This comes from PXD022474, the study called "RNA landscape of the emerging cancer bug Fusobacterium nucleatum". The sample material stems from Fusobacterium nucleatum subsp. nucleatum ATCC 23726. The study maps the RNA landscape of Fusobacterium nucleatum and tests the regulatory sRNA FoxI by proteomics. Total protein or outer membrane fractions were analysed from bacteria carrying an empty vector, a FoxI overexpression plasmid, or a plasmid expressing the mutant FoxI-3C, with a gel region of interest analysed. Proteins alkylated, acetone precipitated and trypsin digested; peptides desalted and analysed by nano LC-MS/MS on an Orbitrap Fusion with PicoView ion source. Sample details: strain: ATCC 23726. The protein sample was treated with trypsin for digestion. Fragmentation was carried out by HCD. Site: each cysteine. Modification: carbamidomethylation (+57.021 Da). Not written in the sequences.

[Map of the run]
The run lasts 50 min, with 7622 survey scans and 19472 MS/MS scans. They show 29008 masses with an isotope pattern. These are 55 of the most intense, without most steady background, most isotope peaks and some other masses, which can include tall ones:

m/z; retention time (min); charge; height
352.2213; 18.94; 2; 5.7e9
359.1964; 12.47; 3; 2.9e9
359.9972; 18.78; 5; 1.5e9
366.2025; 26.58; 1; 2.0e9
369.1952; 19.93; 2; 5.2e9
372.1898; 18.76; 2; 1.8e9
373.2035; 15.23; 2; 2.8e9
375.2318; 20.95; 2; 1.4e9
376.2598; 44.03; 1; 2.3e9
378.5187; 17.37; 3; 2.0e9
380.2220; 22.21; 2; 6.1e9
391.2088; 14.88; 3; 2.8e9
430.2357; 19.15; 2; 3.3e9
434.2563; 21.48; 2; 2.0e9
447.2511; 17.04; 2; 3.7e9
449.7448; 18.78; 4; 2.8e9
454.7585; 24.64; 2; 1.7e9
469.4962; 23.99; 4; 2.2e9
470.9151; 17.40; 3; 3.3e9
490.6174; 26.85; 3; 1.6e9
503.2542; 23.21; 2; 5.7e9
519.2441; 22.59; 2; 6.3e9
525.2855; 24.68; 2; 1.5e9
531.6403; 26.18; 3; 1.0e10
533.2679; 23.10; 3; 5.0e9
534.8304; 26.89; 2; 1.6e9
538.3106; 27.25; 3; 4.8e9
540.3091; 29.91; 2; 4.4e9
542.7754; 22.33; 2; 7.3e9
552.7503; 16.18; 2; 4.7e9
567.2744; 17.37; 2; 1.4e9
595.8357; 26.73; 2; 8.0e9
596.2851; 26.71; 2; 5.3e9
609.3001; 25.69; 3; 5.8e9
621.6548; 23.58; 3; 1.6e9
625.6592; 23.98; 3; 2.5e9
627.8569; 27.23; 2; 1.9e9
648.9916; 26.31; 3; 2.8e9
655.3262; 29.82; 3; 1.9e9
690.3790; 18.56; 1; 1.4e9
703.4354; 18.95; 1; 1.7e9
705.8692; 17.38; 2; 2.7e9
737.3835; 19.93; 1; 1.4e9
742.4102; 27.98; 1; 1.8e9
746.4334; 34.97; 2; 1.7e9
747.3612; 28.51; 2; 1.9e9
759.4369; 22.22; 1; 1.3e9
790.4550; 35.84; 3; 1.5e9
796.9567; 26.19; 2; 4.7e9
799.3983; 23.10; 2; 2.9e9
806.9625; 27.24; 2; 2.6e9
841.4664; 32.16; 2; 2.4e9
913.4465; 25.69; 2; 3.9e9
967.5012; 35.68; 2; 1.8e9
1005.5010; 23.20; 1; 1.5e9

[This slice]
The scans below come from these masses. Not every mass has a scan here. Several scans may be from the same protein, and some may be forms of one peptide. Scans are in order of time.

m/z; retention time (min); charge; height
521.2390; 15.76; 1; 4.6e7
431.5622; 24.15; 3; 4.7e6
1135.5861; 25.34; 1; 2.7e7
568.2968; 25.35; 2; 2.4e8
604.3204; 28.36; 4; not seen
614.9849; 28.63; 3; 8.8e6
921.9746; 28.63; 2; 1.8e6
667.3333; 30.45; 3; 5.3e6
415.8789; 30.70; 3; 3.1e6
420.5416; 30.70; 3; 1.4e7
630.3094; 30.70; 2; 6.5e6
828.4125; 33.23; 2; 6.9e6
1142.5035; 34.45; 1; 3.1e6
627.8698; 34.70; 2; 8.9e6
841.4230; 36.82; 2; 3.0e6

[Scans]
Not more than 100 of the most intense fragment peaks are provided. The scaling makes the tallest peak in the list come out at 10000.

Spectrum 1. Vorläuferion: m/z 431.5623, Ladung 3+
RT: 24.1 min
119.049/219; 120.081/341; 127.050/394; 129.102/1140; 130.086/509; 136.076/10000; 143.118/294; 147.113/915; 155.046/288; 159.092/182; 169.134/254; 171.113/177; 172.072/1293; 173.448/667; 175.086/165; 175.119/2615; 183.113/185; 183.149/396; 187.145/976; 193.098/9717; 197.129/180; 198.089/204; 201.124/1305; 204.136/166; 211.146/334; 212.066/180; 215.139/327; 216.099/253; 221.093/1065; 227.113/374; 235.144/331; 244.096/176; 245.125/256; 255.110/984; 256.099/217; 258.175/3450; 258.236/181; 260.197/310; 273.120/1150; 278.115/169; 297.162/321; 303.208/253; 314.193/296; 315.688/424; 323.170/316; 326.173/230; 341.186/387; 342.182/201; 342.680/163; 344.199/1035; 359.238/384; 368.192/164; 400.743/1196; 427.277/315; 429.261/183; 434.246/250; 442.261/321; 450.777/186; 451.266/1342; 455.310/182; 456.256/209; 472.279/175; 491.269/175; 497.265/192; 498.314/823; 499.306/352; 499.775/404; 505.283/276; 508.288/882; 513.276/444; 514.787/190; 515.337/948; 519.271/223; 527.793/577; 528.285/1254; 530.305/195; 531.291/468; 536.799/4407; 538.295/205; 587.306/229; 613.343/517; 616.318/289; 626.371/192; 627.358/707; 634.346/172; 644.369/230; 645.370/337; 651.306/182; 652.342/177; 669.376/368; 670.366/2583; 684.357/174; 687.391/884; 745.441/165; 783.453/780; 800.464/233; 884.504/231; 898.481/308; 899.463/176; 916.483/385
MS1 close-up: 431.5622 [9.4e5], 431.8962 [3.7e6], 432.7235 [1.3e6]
Peak labels:
136.08 → Imm-Y
143.12 → internal LG-CO
171.11 → internal LG
172.07 → internal GN
175.12 → y1
187.15 → internal TL-CO
193.10 → a2
197.13 → internal TL-H2O
198.09 → internal NT-H2O
215.14 → internal TL
216.10 → internal NT
221.09 → b2
244.10 → internal GN(deam)A
255.11 → internal GNT-H2O
258.18 → y4^2
273.12 → internal GNT
278.12 → b3
314.19 → y2-NH3
315.69 → y5^2
344.20 → y6^2
400.74 → y7^2
427.28 → y3-NH3
442.26 → y8-H2O^2
451.27 → y8^2
456.26 → internal N(deam)ALR
498.31 → y4-NH3
499.78 → y9-NH3^2
508.29 → y9^2
515.34 → y4
527.79 → y10-H2O^2
528.29 → y10-NH3^2
536.80 → y10^2
613.34 → y5-NH3
670.37 → y6-NH3
687.39 → y6
783.45 → y7-NH3
884.50 → y8-NH3
Peptide candidates:
1. GYGNTLGN(deam)ALRR [99%]
Protein: DNA-directed RNA polymerase subunit alpha (rpoA, Q8RE44)

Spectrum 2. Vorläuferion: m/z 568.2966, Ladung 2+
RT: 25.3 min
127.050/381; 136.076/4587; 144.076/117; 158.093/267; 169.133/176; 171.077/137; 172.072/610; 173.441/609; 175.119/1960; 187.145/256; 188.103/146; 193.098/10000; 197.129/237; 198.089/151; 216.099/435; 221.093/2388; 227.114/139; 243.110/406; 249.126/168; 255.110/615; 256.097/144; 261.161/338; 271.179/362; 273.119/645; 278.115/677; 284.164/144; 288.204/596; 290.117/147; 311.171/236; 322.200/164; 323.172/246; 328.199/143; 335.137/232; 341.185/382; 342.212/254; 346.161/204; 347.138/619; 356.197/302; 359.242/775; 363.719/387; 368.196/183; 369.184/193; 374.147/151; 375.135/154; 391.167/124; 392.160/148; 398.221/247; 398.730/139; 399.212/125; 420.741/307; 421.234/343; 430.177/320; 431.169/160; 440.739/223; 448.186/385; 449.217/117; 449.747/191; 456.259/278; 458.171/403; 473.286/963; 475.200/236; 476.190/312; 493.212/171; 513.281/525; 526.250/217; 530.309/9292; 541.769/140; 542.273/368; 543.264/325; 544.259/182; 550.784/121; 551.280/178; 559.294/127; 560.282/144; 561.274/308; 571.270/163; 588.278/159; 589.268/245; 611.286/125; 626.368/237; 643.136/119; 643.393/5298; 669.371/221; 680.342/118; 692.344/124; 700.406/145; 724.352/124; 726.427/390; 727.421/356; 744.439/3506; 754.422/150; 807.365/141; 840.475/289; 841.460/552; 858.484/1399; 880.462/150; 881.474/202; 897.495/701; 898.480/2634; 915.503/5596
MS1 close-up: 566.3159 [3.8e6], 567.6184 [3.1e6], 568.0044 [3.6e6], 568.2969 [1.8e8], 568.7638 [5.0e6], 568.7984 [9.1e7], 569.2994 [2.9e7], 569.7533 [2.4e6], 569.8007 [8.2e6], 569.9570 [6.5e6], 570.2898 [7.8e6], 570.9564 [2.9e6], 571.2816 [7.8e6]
Compared with scan 1, this peptide measures about 157.09 Da lighter. The peaks in common include scan 1's b2, b3 and y1. Moved by the same mass, divided by the ion's charge: that scan's y6 to 530.31 (y5 here), y7^2 to 322.20 (y6^2 here).
Peak labels:
136.08 → Imm-Y
144.08 → internal GN-CO
158.09 → y1-NH3
172.07 → internal GN
175.12 → y1
188.10 → internal NT-CO
193.10 → a2
198.09 → internal NT-H2O
216.10 → internal NT
221.09 → b2
243.11 → internal GNA
255.11 → internal GNT-H2O
271.18 → y2-NH3
273.12 → internal GNT
278.12 → b3
288.20 → y2
322.20 → y6^2
335.14 → internal YGN
342.21 → y3-NH3
356.20 → internal LGNA
359.24 → y3
363.72 → y7-H2O^2
374.15 → b4-H2O
375.14 → b4-NH3
392.16 → b4
420.74 → y8-H2O^2
421.23 → y8-NH3^2
449.75 → y9-NH3^2
456.26 → y4-NH3
473.29 → y4
475.20 → b5-H2O
493.21 → b5
513.28 → y5-NH3
530.31 → y5
559.29 → p-H2O^2
588.28 → b6-H2O
589.27 → b6-NH3
626.37 → y6-NH3
643.39 → y6
726.43 → y7-H2O
727.42 → y7-NH3
744.44 → y7
840.48 → y8-H2O
841.46 → y8-NH3
858.48 → y8
897.50 → y9-H2O
898.48 → y9-NH3
915.50 → y9
Peptide candidates:
1. GYGNTLGNALR [99%]
Protein: DNA-directed RNA polymerase subunit alpha (rpoA, Q8RE44)

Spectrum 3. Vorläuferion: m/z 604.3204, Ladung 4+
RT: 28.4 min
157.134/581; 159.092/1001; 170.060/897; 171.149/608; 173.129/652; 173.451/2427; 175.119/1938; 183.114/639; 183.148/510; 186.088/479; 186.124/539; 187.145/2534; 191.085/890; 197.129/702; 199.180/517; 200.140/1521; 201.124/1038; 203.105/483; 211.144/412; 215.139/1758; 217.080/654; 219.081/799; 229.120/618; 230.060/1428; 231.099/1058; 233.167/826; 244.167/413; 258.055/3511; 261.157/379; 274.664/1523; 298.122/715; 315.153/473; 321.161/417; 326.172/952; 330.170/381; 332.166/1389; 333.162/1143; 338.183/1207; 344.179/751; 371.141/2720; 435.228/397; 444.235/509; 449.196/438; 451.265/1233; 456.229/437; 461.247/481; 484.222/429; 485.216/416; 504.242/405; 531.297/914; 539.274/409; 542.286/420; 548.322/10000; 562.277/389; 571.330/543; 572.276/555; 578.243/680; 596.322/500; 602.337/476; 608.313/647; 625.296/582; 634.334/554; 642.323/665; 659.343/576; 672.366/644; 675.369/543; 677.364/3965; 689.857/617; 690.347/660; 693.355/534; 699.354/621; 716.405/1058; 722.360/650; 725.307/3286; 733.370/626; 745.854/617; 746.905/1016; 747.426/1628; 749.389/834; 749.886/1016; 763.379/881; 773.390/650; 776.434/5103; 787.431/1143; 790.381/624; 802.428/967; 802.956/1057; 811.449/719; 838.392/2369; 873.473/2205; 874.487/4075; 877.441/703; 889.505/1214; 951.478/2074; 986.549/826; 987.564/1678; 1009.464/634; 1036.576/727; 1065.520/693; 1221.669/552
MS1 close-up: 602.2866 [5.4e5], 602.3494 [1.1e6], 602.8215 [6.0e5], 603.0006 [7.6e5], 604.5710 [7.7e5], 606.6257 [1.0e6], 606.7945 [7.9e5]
Peak labels:
175.12 → y1
187.15 → a2
197.13 → b2-H2O
215.14 → b2
274.66 → y4^2
321.16 → y2-NH3
326.17 → b3-H2O
338.18 → y2
344.18 → b3
451.27 → y3
531.30 → y4-NH3
548.32 → y4
602.34 → y10-H2O^2
659.34 → y5-H2O
677.36 → y5
689.86 → b12^2
763.38 → b13^2
776.43 → y6
787.43 → b7
889.51 → y7
1036.58 → y8
1065.52 → b9
1221.67 → y10
Peptide candidates:
1. ITEVKESN(deam)YKGQFIVEPLYR [90%]
Protein: DNA-directed RNA polymerase subunit alpha (rpoA, Q8RE44)

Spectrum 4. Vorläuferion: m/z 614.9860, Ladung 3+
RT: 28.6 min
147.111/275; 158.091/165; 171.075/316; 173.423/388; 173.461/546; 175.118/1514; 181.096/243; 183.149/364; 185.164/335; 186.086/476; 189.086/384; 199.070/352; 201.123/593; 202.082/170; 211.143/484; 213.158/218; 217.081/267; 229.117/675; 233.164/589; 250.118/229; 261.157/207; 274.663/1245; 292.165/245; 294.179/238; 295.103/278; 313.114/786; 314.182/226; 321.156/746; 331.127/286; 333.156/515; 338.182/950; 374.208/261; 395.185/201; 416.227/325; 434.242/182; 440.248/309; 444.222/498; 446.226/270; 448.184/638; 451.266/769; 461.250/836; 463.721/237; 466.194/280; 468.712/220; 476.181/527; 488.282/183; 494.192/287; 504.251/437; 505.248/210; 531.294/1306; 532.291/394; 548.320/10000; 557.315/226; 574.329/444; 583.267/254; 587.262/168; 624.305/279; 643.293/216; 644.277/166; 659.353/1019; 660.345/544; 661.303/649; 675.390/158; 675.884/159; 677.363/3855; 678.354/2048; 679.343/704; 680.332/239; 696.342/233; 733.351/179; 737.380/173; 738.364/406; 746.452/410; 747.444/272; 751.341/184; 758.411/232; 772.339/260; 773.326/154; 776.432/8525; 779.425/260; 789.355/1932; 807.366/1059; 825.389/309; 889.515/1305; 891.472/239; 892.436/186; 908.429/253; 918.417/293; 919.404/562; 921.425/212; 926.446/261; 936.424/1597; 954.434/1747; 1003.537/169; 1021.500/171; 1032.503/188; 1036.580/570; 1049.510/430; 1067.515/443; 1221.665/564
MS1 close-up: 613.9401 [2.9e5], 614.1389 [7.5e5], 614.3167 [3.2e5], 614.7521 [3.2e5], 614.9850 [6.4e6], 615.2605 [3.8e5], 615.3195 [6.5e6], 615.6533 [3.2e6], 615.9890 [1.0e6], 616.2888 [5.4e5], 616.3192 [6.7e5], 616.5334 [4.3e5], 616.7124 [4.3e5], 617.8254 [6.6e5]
Compared with scan 3, this peptide measures about 571.32 Da lighter. The peaks in common include scan 3's y3, y4, y4^2, y5, y6, y7, y8 and y10. Shifted by that mass: scan 3's b9 to 494.19 (b4 here).
Peak labels:
158.09 → y1-NH3
175.12 → y1
183.15 → internal PL-CO
185.16 → internal IV-CO
186.09 → internal GQ
189.09 → a2
199.07 → b2-H2O
201.12 → internal VE-CO
202.08 → internal SN
211.14 → internal PL
213.16 → internal IV
217.08 → b2
229.12 → internal VE
274.66 → y4^2
292.17 → internal YK
313.11 → b3-H2O
314.18 → internal KGQ
321.16 → y2-NH3
331.13 → b3
333.16 → internal GQF
338.18 → y2
374.21 → internal PLY
395.19 → b7-H2O^2
434.24 → y3-NH3
451.27 → y3
461.25 → internal KGQF
466.19 → a4
468.71 → b8-H2O^2
476.18 → b4-H2O
494.19 → b4
531.29 → y4-NH3
548.32 → y4
659.35 → y5-H2O
660.35 → y5-NH3
661.30 → b6-H2O
675.39 → y11^2
677.36 → y5
758.41 → y6-H2O
776.43 → y6
789.36 → b7-H2O
807.37 → b7
889.52 → y7
936.42 → b8-H2O
954.43 → b8
1036.58 → y8
1049.51 → b9-H2O
1067.52 → b9
1221.67 → y10
Peptide candidates:
1. ESNYKGQFIVEPLYR [99%]
Protein: DNA-directed RNA polymerase subunit alpha (rpoA, Q8RE44)

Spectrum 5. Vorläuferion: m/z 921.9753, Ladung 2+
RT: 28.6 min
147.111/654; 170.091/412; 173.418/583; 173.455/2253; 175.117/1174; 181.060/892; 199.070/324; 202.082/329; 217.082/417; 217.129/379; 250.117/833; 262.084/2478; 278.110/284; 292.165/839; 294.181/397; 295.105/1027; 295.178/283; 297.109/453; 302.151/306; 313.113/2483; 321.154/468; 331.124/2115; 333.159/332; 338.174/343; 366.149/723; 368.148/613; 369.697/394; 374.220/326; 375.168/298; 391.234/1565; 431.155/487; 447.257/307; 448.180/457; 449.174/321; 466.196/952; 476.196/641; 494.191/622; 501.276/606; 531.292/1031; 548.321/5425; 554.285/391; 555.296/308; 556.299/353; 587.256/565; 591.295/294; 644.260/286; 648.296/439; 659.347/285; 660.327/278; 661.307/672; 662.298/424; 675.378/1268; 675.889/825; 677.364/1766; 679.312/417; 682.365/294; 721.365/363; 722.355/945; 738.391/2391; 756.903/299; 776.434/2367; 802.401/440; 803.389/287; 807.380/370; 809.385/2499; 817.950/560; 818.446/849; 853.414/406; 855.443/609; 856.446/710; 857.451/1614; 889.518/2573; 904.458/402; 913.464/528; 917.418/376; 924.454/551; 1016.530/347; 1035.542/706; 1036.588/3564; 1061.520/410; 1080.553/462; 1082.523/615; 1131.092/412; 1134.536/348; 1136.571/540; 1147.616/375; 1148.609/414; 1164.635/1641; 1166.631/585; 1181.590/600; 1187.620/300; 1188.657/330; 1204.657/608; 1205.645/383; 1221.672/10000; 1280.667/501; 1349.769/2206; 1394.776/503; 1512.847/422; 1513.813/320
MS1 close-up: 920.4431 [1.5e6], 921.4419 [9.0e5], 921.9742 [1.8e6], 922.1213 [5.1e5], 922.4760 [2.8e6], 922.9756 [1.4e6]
The same neutral mass as scan 4, in a different charge state and at about the same time. Recurring here: that scan's y1, y4, y5, y6, y7, y8, y10 and y11^2.
Peak labels:
175.12 → y1
199.07 → b2-H2O
202.08 → internal SN
217.08 → b2
292.17 → internal YK
313.11 → b3-H2O
321.15 → y2-NH3
331.12 → b3
333.16 → internal GQF
466.20 → a4
494.19 → b4
531.29 → y4-NH3
548.32 → y4
659.35 → y5-H2O
660.33 → y5-NH3
675.38 → y11^2
677.36 → y5
679.31 → b6
756.90 → y12^2
776.43 → y6
857.45 → y14^2
889.52 → y7
913.46 → p-NH3^2
1036.59 → y8
1147.62 → y9-NH3
1148.61 → y9-NH3 13C
1164.64 → y9
1204.66 → y10-NH3
1221.67 → y10
1349.77 → y11
1512.85 → y12
Peptide candidates:
1. ESNYKGQFIVEPLYR [99%]
Protein: DNA-directed RNA polymerase subunit alpha (rpoA, Q8RE44)

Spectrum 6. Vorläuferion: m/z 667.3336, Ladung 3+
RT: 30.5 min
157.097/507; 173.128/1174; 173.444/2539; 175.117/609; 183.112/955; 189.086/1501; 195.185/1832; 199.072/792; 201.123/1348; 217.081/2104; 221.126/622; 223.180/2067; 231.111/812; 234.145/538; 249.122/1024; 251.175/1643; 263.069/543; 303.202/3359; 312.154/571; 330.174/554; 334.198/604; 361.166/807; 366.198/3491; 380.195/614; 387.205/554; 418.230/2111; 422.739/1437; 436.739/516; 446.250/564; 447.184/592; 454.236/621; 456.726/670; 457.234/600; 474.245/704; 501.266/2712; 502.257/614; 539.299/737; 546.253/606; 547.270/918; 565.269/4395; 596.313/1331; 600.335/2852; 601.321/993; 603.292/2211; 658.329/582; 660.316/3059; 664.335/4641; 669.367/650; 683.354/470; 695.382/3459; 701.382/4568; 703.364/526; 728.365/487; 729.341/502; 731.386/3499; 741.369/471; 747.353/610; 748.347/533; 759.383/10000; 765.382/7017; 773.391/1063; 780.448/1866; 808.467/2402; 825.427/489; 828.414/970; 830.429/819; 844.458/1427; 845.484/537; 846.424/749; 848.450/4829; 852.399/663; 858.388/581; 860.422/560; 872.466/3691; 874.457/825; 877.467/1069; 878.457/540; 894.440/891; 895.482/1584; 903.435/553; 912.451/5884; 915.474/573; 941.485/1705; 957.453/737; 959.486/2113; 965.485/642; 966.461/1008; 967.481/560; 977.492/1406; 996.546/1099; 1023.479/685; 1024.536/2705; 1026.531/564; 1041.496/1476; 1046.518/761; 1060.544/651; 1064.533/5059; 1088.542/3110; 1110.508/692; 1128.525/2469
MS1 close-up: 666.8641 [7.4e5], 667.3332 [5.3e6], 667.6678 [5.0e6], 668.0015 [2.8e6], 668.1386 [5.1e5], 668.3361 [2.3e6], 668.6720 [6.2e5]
Peak labels:
157.10 → internal GV
173.13 → internal LS-CO
183.11 → internal LS-H2O
189.09 → internal SE-CO
199.07 → internal SE-H2O
201.12 → internal LS
217.08 → internal SE
231.11 → internal FT-H2O
249.12 → internal FT
263.07 → internal M(ox)D
303.20 → y3
361.17 → b3
380.20 → b7^2
418.23 → y4
436.74 → b8^2
456.73 → y8^2
474.25 → b4
501.27 → y5-CH4SO
565.27 → y5
596.31 → b6-CH4SO
600.34 → y6-CH4SO
603.29 → b5
660.32 → b6
664.34 → y6
695.38 → b7-CH4SO
701.38 → y7-CH4SO
731.39 → a7
741.37 → b7-H2O
759.38 → b7
765.38 → y7
808.47 → b8-CH4SO
848.45 → y8-CH4SO
872.47 → b8
894.44 → y8-H2O
912.45 → y8
941.49 → b9-H2O
977.49 → y9-CH4SO
1023.48 → y9-H2O
1041.50 → y9
1060.54 → a10
1064.53 → y10-CH4SO
1088.54 → b10
1110.51 → y10-H2O
1128.53 → y10
Peptide candidates:
1. GM(ox)RIEGVLSEFTVM(ox)DGVK [99%]
Protein: DNA-directed RNA polymerase subunit alpha (rpoA, Q8RE44)

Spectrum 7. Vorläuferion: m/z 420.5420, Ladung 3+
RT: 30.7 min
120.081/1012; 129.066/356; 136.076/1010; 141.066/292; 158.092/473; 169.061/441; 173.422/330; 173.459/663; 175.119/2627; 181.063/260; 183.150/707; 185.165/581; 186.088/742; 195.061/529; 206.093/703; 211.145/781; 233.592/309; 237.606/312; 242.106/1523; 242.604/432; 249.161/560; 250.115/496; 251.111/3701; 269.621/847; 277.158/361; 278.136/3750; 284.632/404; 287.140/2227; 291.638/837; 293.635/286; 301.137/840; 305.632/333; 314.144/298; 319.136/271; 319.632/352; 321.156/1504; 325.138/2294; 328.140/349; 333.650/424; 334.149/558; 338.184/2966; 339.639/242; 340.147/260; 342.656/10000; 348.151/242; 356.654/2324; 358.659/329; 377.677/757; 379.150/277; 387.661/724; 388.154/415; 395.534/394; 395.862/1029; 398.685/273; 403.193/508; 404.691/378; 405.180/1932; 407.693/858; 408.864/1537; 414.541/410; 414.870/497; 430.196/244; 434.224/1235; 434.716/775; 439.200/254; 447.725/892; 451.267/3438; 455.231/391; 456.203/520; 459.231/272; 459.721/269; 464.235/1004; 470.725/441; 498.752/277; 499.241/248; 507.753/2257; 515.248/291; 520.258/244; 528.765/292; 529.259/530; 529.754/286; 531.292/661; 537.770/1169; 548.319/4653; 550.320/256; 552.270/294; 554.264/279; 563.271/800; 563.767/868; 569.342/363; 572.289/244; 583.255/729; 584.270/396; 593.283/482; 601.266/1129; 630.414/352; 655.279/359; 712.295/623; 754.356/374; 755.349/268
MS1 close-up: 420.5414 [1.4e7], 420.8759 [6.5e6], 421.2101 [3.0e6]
Against scan 4, the neutral mass is about 583.33 Da lighter. The peaks in common include scan 4's y1, y2, y3 and y4.
Peak labels:
120.08 → Imm-F
136.08 → Imm-Y
158.09 → a2
169.06 → b2-NH3
175.12 → y1
186.09 → b2
321.16 → y2-NH3
338.18 → y2
398.69 → y6-H2O^2
407.69 → y6^2
414.54 → p-H2O^3
414.87 → p-NH3^3
451.27 → y3
455.23 → y7-H2O^2
464.24 → y7^2
528.77 → y8-H2O^2
529.26 → y8-NH3^2
531.29 → y4-NH3
537.77 → y8^2
548.32 → y4
593.28 → y9-NH3^2
712.30 → b6
Peptide candidates:
1. GQFIVEPLYR plus a calcium ion in place of two protons (+37.947 Da), site not determined [90%]
Protein: DNA-directed RNA polymerase subunit alpha (rpoA, Q8RE44)

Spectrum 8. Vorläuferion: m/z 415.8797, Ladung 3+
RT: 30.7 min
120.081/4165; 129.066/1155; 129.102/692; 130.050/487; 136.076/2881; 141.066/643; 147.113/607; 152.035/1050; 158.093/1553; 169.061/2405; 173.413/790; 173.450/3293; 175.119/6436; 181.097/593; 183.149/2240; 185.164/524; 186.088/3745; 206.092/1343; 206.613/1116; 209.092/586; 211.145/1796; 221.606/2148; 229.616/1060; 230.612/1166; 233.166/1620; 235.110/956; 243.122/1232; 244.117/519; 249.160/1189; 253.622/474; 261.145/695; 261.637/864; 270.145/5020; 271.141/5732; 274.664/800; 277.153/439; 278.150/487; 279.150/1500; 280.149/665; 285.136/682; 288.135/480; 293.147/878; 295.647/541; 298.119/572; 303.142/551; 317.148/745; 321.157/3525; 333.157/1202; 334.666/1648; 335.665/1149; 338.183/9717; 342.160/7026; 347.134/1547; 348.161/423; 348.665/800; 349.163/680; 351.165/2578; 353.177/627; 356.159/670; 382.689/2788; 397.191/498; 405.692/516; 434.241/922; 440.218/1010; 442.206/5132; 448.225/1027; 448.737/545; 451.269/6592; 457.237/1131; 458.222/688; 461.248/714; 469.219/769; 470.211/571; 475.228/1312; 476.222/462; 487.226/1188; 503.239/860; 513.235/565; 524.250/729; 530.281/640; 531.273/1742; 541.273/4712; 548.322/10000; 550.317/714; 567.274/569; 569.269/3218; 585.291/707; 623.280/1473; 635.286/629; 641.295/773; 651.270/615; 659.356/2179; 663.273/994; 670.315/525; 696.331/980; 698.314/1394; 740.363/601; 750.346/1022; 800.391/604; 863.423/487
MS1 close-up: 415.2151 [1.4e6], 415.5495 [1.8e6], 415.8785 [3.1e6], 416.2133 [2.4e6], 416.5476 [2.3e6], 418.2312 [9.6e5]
Compared with scan 7, this peptide measures about 13.99 Da lighter. The peaks in common include scan 7's b2, y1, y2, y3 and y4. Shifted by that mass, divided by the ion's charge: scan 7's b6 to 698.31, y7^2 to 457.24.
Peak labels:
120.08 → Imm-F
136.08 → Imm-Y
158.09 → a2
169.06 → b2-NH3
175.12 → y1
183.15 → internal PL-CO
186.09 → b2
211.15 → internal PL
249.16 → internal LY-CO
274.66 → y4^2
277.15 → internal LY
321.16 → y2-NH3
333.16 → b3
338.18 → y2
342.16 → y5-H2O^2
351.17 → y5^2
434.24 → y3-NH3
451.27 → y3
457.24 → y7^2
548.32 → y4
670.32 → a6
698.31 → b6
800.39 → y6
Peptide candidates:
1. GQFIVEPLYR, carrying an aluminium ion in place of three protons (+23.958 Da) at an undetermined site [90%]
Protein: DNA-directed RNA polymerase subunit alpha (rpoA, Q8RE44)

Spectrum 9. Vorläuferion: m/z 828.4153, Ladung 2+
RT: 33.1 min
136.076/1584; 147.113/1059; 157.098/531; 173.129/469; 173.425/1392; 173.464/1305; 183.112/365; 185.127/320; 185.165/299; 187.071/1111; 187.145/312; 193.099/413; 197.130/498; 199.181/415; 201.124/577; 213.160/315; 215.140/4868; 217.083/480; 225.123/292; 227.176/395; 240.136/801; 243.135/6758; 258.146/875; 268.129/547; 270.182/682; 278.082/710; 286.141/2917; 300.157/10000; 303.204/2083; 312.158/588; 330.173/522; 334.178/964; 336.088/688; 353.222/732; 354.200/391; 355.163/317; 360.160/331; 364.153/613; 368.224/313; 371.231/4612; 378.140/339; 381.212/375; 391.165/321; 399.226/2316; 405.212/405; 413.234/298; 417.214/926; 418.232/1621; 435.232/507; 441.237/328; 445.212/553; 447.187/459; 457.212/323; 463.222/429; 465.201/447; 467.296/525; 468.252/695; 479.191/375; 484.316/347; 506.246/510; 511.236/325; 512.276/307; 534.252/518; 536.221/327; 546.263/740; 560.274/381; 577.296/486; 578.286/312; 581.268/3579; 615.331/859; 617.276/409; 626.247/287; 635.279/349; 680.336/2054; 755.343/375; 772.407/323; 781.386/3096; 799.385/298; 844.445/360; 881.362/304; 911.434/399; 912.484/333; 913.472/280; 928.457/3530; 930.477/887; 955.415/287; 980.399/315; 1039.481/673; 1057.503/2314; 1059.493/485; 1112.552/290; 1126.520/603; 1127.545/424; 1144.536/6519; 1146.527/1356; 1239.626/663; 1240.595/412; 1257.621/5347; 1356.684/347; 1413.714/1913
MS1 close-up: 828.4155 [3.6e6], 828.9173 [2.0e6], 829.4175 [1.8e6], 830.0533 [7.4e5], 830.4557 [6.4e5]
Peak labels:
147.11 → y1
157.10 → internal GV
173.13 → internal LS-CO
201.12 → internal LS
215.14 → a2
217.08 → internal SE
225.12 → b2-H2O
243.14 → b2
270.18 → internal GVL
286.14 → internal EGV
300.16 → b3
303.20 → y3
312.16 → internal LSE-H2O
330.17 → internal LSE
336.09 → internal M(diox)DG
364.15 → internal SEF
371.23 → a4
378.14 → internal VM(diox)D
381.21 → b4-H2O
399.23 → b4
418.23 → y4
465.20 → internal SEFT
581.27 → y5
680.34 → y6
781.39 → y7
911.43 → y8-NH3
928.46 → y8
1039.48 → y9-H2O
1057.50 → y9
1126.52 → y10-H2O
1144.54 → y10
1239.63 → y11-H2O
1240.60 → y11-NH3
1257.62 → y11
1356.68 → y12
1413.71 → y13
Peptide candidates:
1. IEGVLSEFTVM(diox)DGVK [90%]
Protein: DNA-directed RNA polymerase subunit alpha (rpoA, Q8RE44)

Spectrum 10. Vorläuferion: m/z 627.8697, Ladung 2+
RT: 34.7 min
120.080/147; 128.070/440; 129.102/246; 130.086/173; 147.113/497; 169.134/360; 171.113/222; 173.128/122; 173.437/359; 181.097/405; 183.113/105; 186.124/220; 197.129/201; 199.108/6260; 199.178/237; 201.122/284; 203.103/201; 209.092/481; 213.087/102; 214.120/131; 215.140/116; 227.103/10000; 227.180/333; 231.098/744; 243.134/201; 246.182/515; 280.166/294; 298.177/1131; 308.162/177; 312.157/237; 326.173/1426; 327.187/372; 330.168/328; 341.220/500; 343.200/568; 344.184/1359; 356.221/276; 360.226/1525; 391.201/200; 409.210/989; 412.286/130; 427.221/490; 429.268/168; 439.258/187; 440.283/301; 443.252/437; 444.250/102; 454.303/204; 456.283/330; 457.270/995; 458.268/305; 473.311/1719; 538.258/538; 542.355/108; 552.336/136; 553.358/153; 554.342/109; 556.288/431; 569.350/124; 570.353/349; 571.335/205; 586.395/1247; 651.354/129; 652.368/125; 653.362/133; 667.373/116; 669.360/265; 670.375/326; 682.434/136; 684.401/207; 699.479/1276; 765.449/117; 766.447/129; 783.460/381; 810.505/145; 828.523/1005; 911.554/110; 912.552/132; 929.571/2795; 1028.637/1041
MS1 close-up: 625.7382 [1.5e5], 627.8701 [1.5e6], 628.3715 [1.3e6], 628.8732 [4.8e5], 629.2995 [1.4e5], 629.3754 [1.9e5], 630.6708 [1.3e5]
Peak labels:
128.07 → a1
129.10 → y1-H2O
130.09 → y1-NH3
147.11 → y1
171.11 → internal AV
186.12 → internal NV-CO
199.11 → a2
203.10 → internal TE-CO
209.09 → b2-H2O
213.09 → internal TE-H2O
214.12 → internal NV
215.14 → internal EI-CO
227.10 → b2
231.10 → internal TE
243.13 → internal EI
246.18 → y2
298.18 → a3
308.16 → b3-H2O
312.16 → internal VTE-H2O
326.17 → b3
330.17 → internal VTE
341.22 → internal ILN
343.20 → y3-NH3
344.18 → internal TEI
356.22 → internal EII
360.23 → y3
409.21 → b4-H2O
427.22 → b4
443.25 → internal VTEI
454.30 → internal IILN
456.28 → y4-NH3
457.27 → internal TEII
473.31 → y4
538.26 → b5-H2O
586.40 → y5
699.48 → y6
810.51 → y7-H2O
828.52 → y7
911.55 → y8-H2O
912.55 → y8-NH3
929.57 → y8
1028.64 → y9
Peptide candidates:
1. (+26)-EAVTEIILNVK [85%]
Protein: DNA-directed RNA polymerase subunit alpha (rpoA, Q8RE44)

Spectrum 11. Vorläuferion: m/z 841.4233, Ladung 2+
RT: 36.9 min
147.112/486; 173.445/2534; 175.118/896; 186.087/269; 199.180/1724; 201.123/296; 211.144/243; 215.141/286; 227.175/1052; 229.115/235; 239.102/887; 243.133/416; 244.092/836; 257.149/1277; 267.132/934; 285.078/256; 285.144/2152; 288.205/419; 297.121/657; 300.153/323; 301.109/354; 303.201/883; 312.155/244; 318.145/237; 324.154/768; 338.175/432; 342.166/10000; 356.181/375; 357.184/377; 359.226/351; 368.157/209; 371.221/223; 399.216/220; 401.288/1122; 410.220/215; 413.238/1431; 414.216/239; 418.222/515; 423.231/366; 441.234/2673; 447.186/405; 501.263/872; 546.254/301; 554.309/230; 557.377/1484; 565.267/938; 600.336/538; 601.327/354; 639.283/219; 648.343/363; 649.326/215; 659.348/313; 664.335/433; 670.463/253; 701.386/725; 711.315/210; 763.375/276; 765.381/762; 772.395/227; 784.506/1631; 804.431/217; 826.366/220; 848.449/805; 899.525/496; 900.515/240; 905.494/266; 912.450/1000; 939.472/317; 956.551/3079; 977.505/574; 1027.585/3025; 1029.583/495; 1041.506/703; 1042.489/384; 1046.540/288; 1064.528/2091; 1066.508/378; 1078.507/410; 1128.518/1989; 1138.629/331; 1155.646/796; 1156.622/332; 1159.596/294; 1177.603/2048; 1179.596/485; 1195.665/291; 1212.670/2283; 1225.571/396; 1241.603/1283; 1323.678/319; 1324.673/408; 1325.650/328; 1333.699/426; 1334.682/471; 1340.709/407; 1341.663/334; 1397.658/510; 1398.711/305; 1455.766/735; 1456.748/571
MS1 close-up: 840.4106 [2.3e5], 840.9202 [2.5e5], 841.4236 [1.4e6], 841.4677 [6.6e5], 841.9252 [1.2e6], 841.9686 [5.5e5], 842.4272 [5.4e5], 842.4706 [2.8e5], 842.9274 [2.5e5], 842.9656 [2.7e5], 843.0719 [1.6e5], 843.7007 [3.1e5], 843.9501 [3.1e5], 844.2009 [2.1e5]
Compared with scan 6, this peptide measures about 318.15 Da lighter. The peaks in common include scan 6's y3, y4, y5, y6, y7, y8, y9 and y10. Shifted by that mass: scan 6's b5 to 285.14 (b2 here), b6 to 342.17 (b3 here), b7 to 441.23 (b4 here), b8 to 554.31 (b5 here).
Peak labels:
147.11 → y1
257.15 → a2
267.13 → b2-H2O
285.14 → b2
303.20 → y3
324.15 → b3-H2O
342.17 → b3
413.24 → a4
418.22 → y4
423.23 → b4-H2O
441.23 → b4
501.26 → y5-CH4SO
554.31 → b5
565.27 → y5
600.34 → y6-CH4SO
664.34 → y6
701.39 → y7-CH4SO
765.38 → y7
848.45 → y8-CH4SO
912.45 → y8
1041.51 → y9
1064.53 → y10-CH4SO
1128.52 → y10
1177.60 → y11-CH4SO
1241.60 → y11
1333.70 → y13-CH4SO
Peptide candidates:
1. (ac)-IEGVLSEFTVM(ox)DGVK [85%]
Protein: DNA-directed RNA polymerase subunit alpha (rpoA, Q8RE44)

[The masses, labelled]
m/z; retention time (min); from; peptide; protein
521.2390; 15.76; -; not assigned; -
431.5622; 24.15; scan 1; GYGNTLGN(deam)ALRR; rpoA
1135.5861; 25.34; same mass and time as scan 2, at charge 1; GYGNTLGNALR; rpoA
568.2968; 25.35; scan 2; GYGNTLGNALR; rpoA
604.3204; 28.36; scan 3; ITEVKESN(deam)YKGQFIVEPLYR; rpoA
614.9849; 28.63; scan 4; ESNYKGQFIVEPLYR; rpoA
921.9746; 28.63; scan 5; ESNYKGQFIVEPLYR; rpoA
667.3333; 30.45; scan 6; GM(ox)RIEGVLSEFTVM(ox)DGVK; rpoA
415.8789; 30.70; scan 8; GQFIVEPLYR and an aluminium ion in place of three protons (+23.958 Da), position not fixed by the fragments; rpoA
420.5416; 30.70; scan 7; GQFIVEPLYR plus a calcium ion in place of two protons (+37.947 Da), site not determined; rpoA
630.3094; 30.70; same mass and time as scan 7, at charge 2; GQFIVEPLYR with a calcium ion in place of two protons (+37.947 Da) (unlocalised); rpoA
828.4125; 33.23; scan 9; IEGVLSEFTVM(diox)DGVK; rpoA
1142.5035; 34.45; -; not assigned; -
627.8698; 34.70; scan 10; (+26)-EAVTEIILNVK; rpoA
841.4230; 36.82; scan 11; (ac)-IEGVLSEFTVM(ox)DGVK; rpoA

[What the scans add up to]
- Scans 1, 2, 3, 4, 5, 6, 7, 8, 9, 10 and 11: 8 peptides of DNA-directed RNA polymerase subunit alpha (rpoA, Q8RE44). These scans cover residues 13-44 and 57-85 of its 326 residues.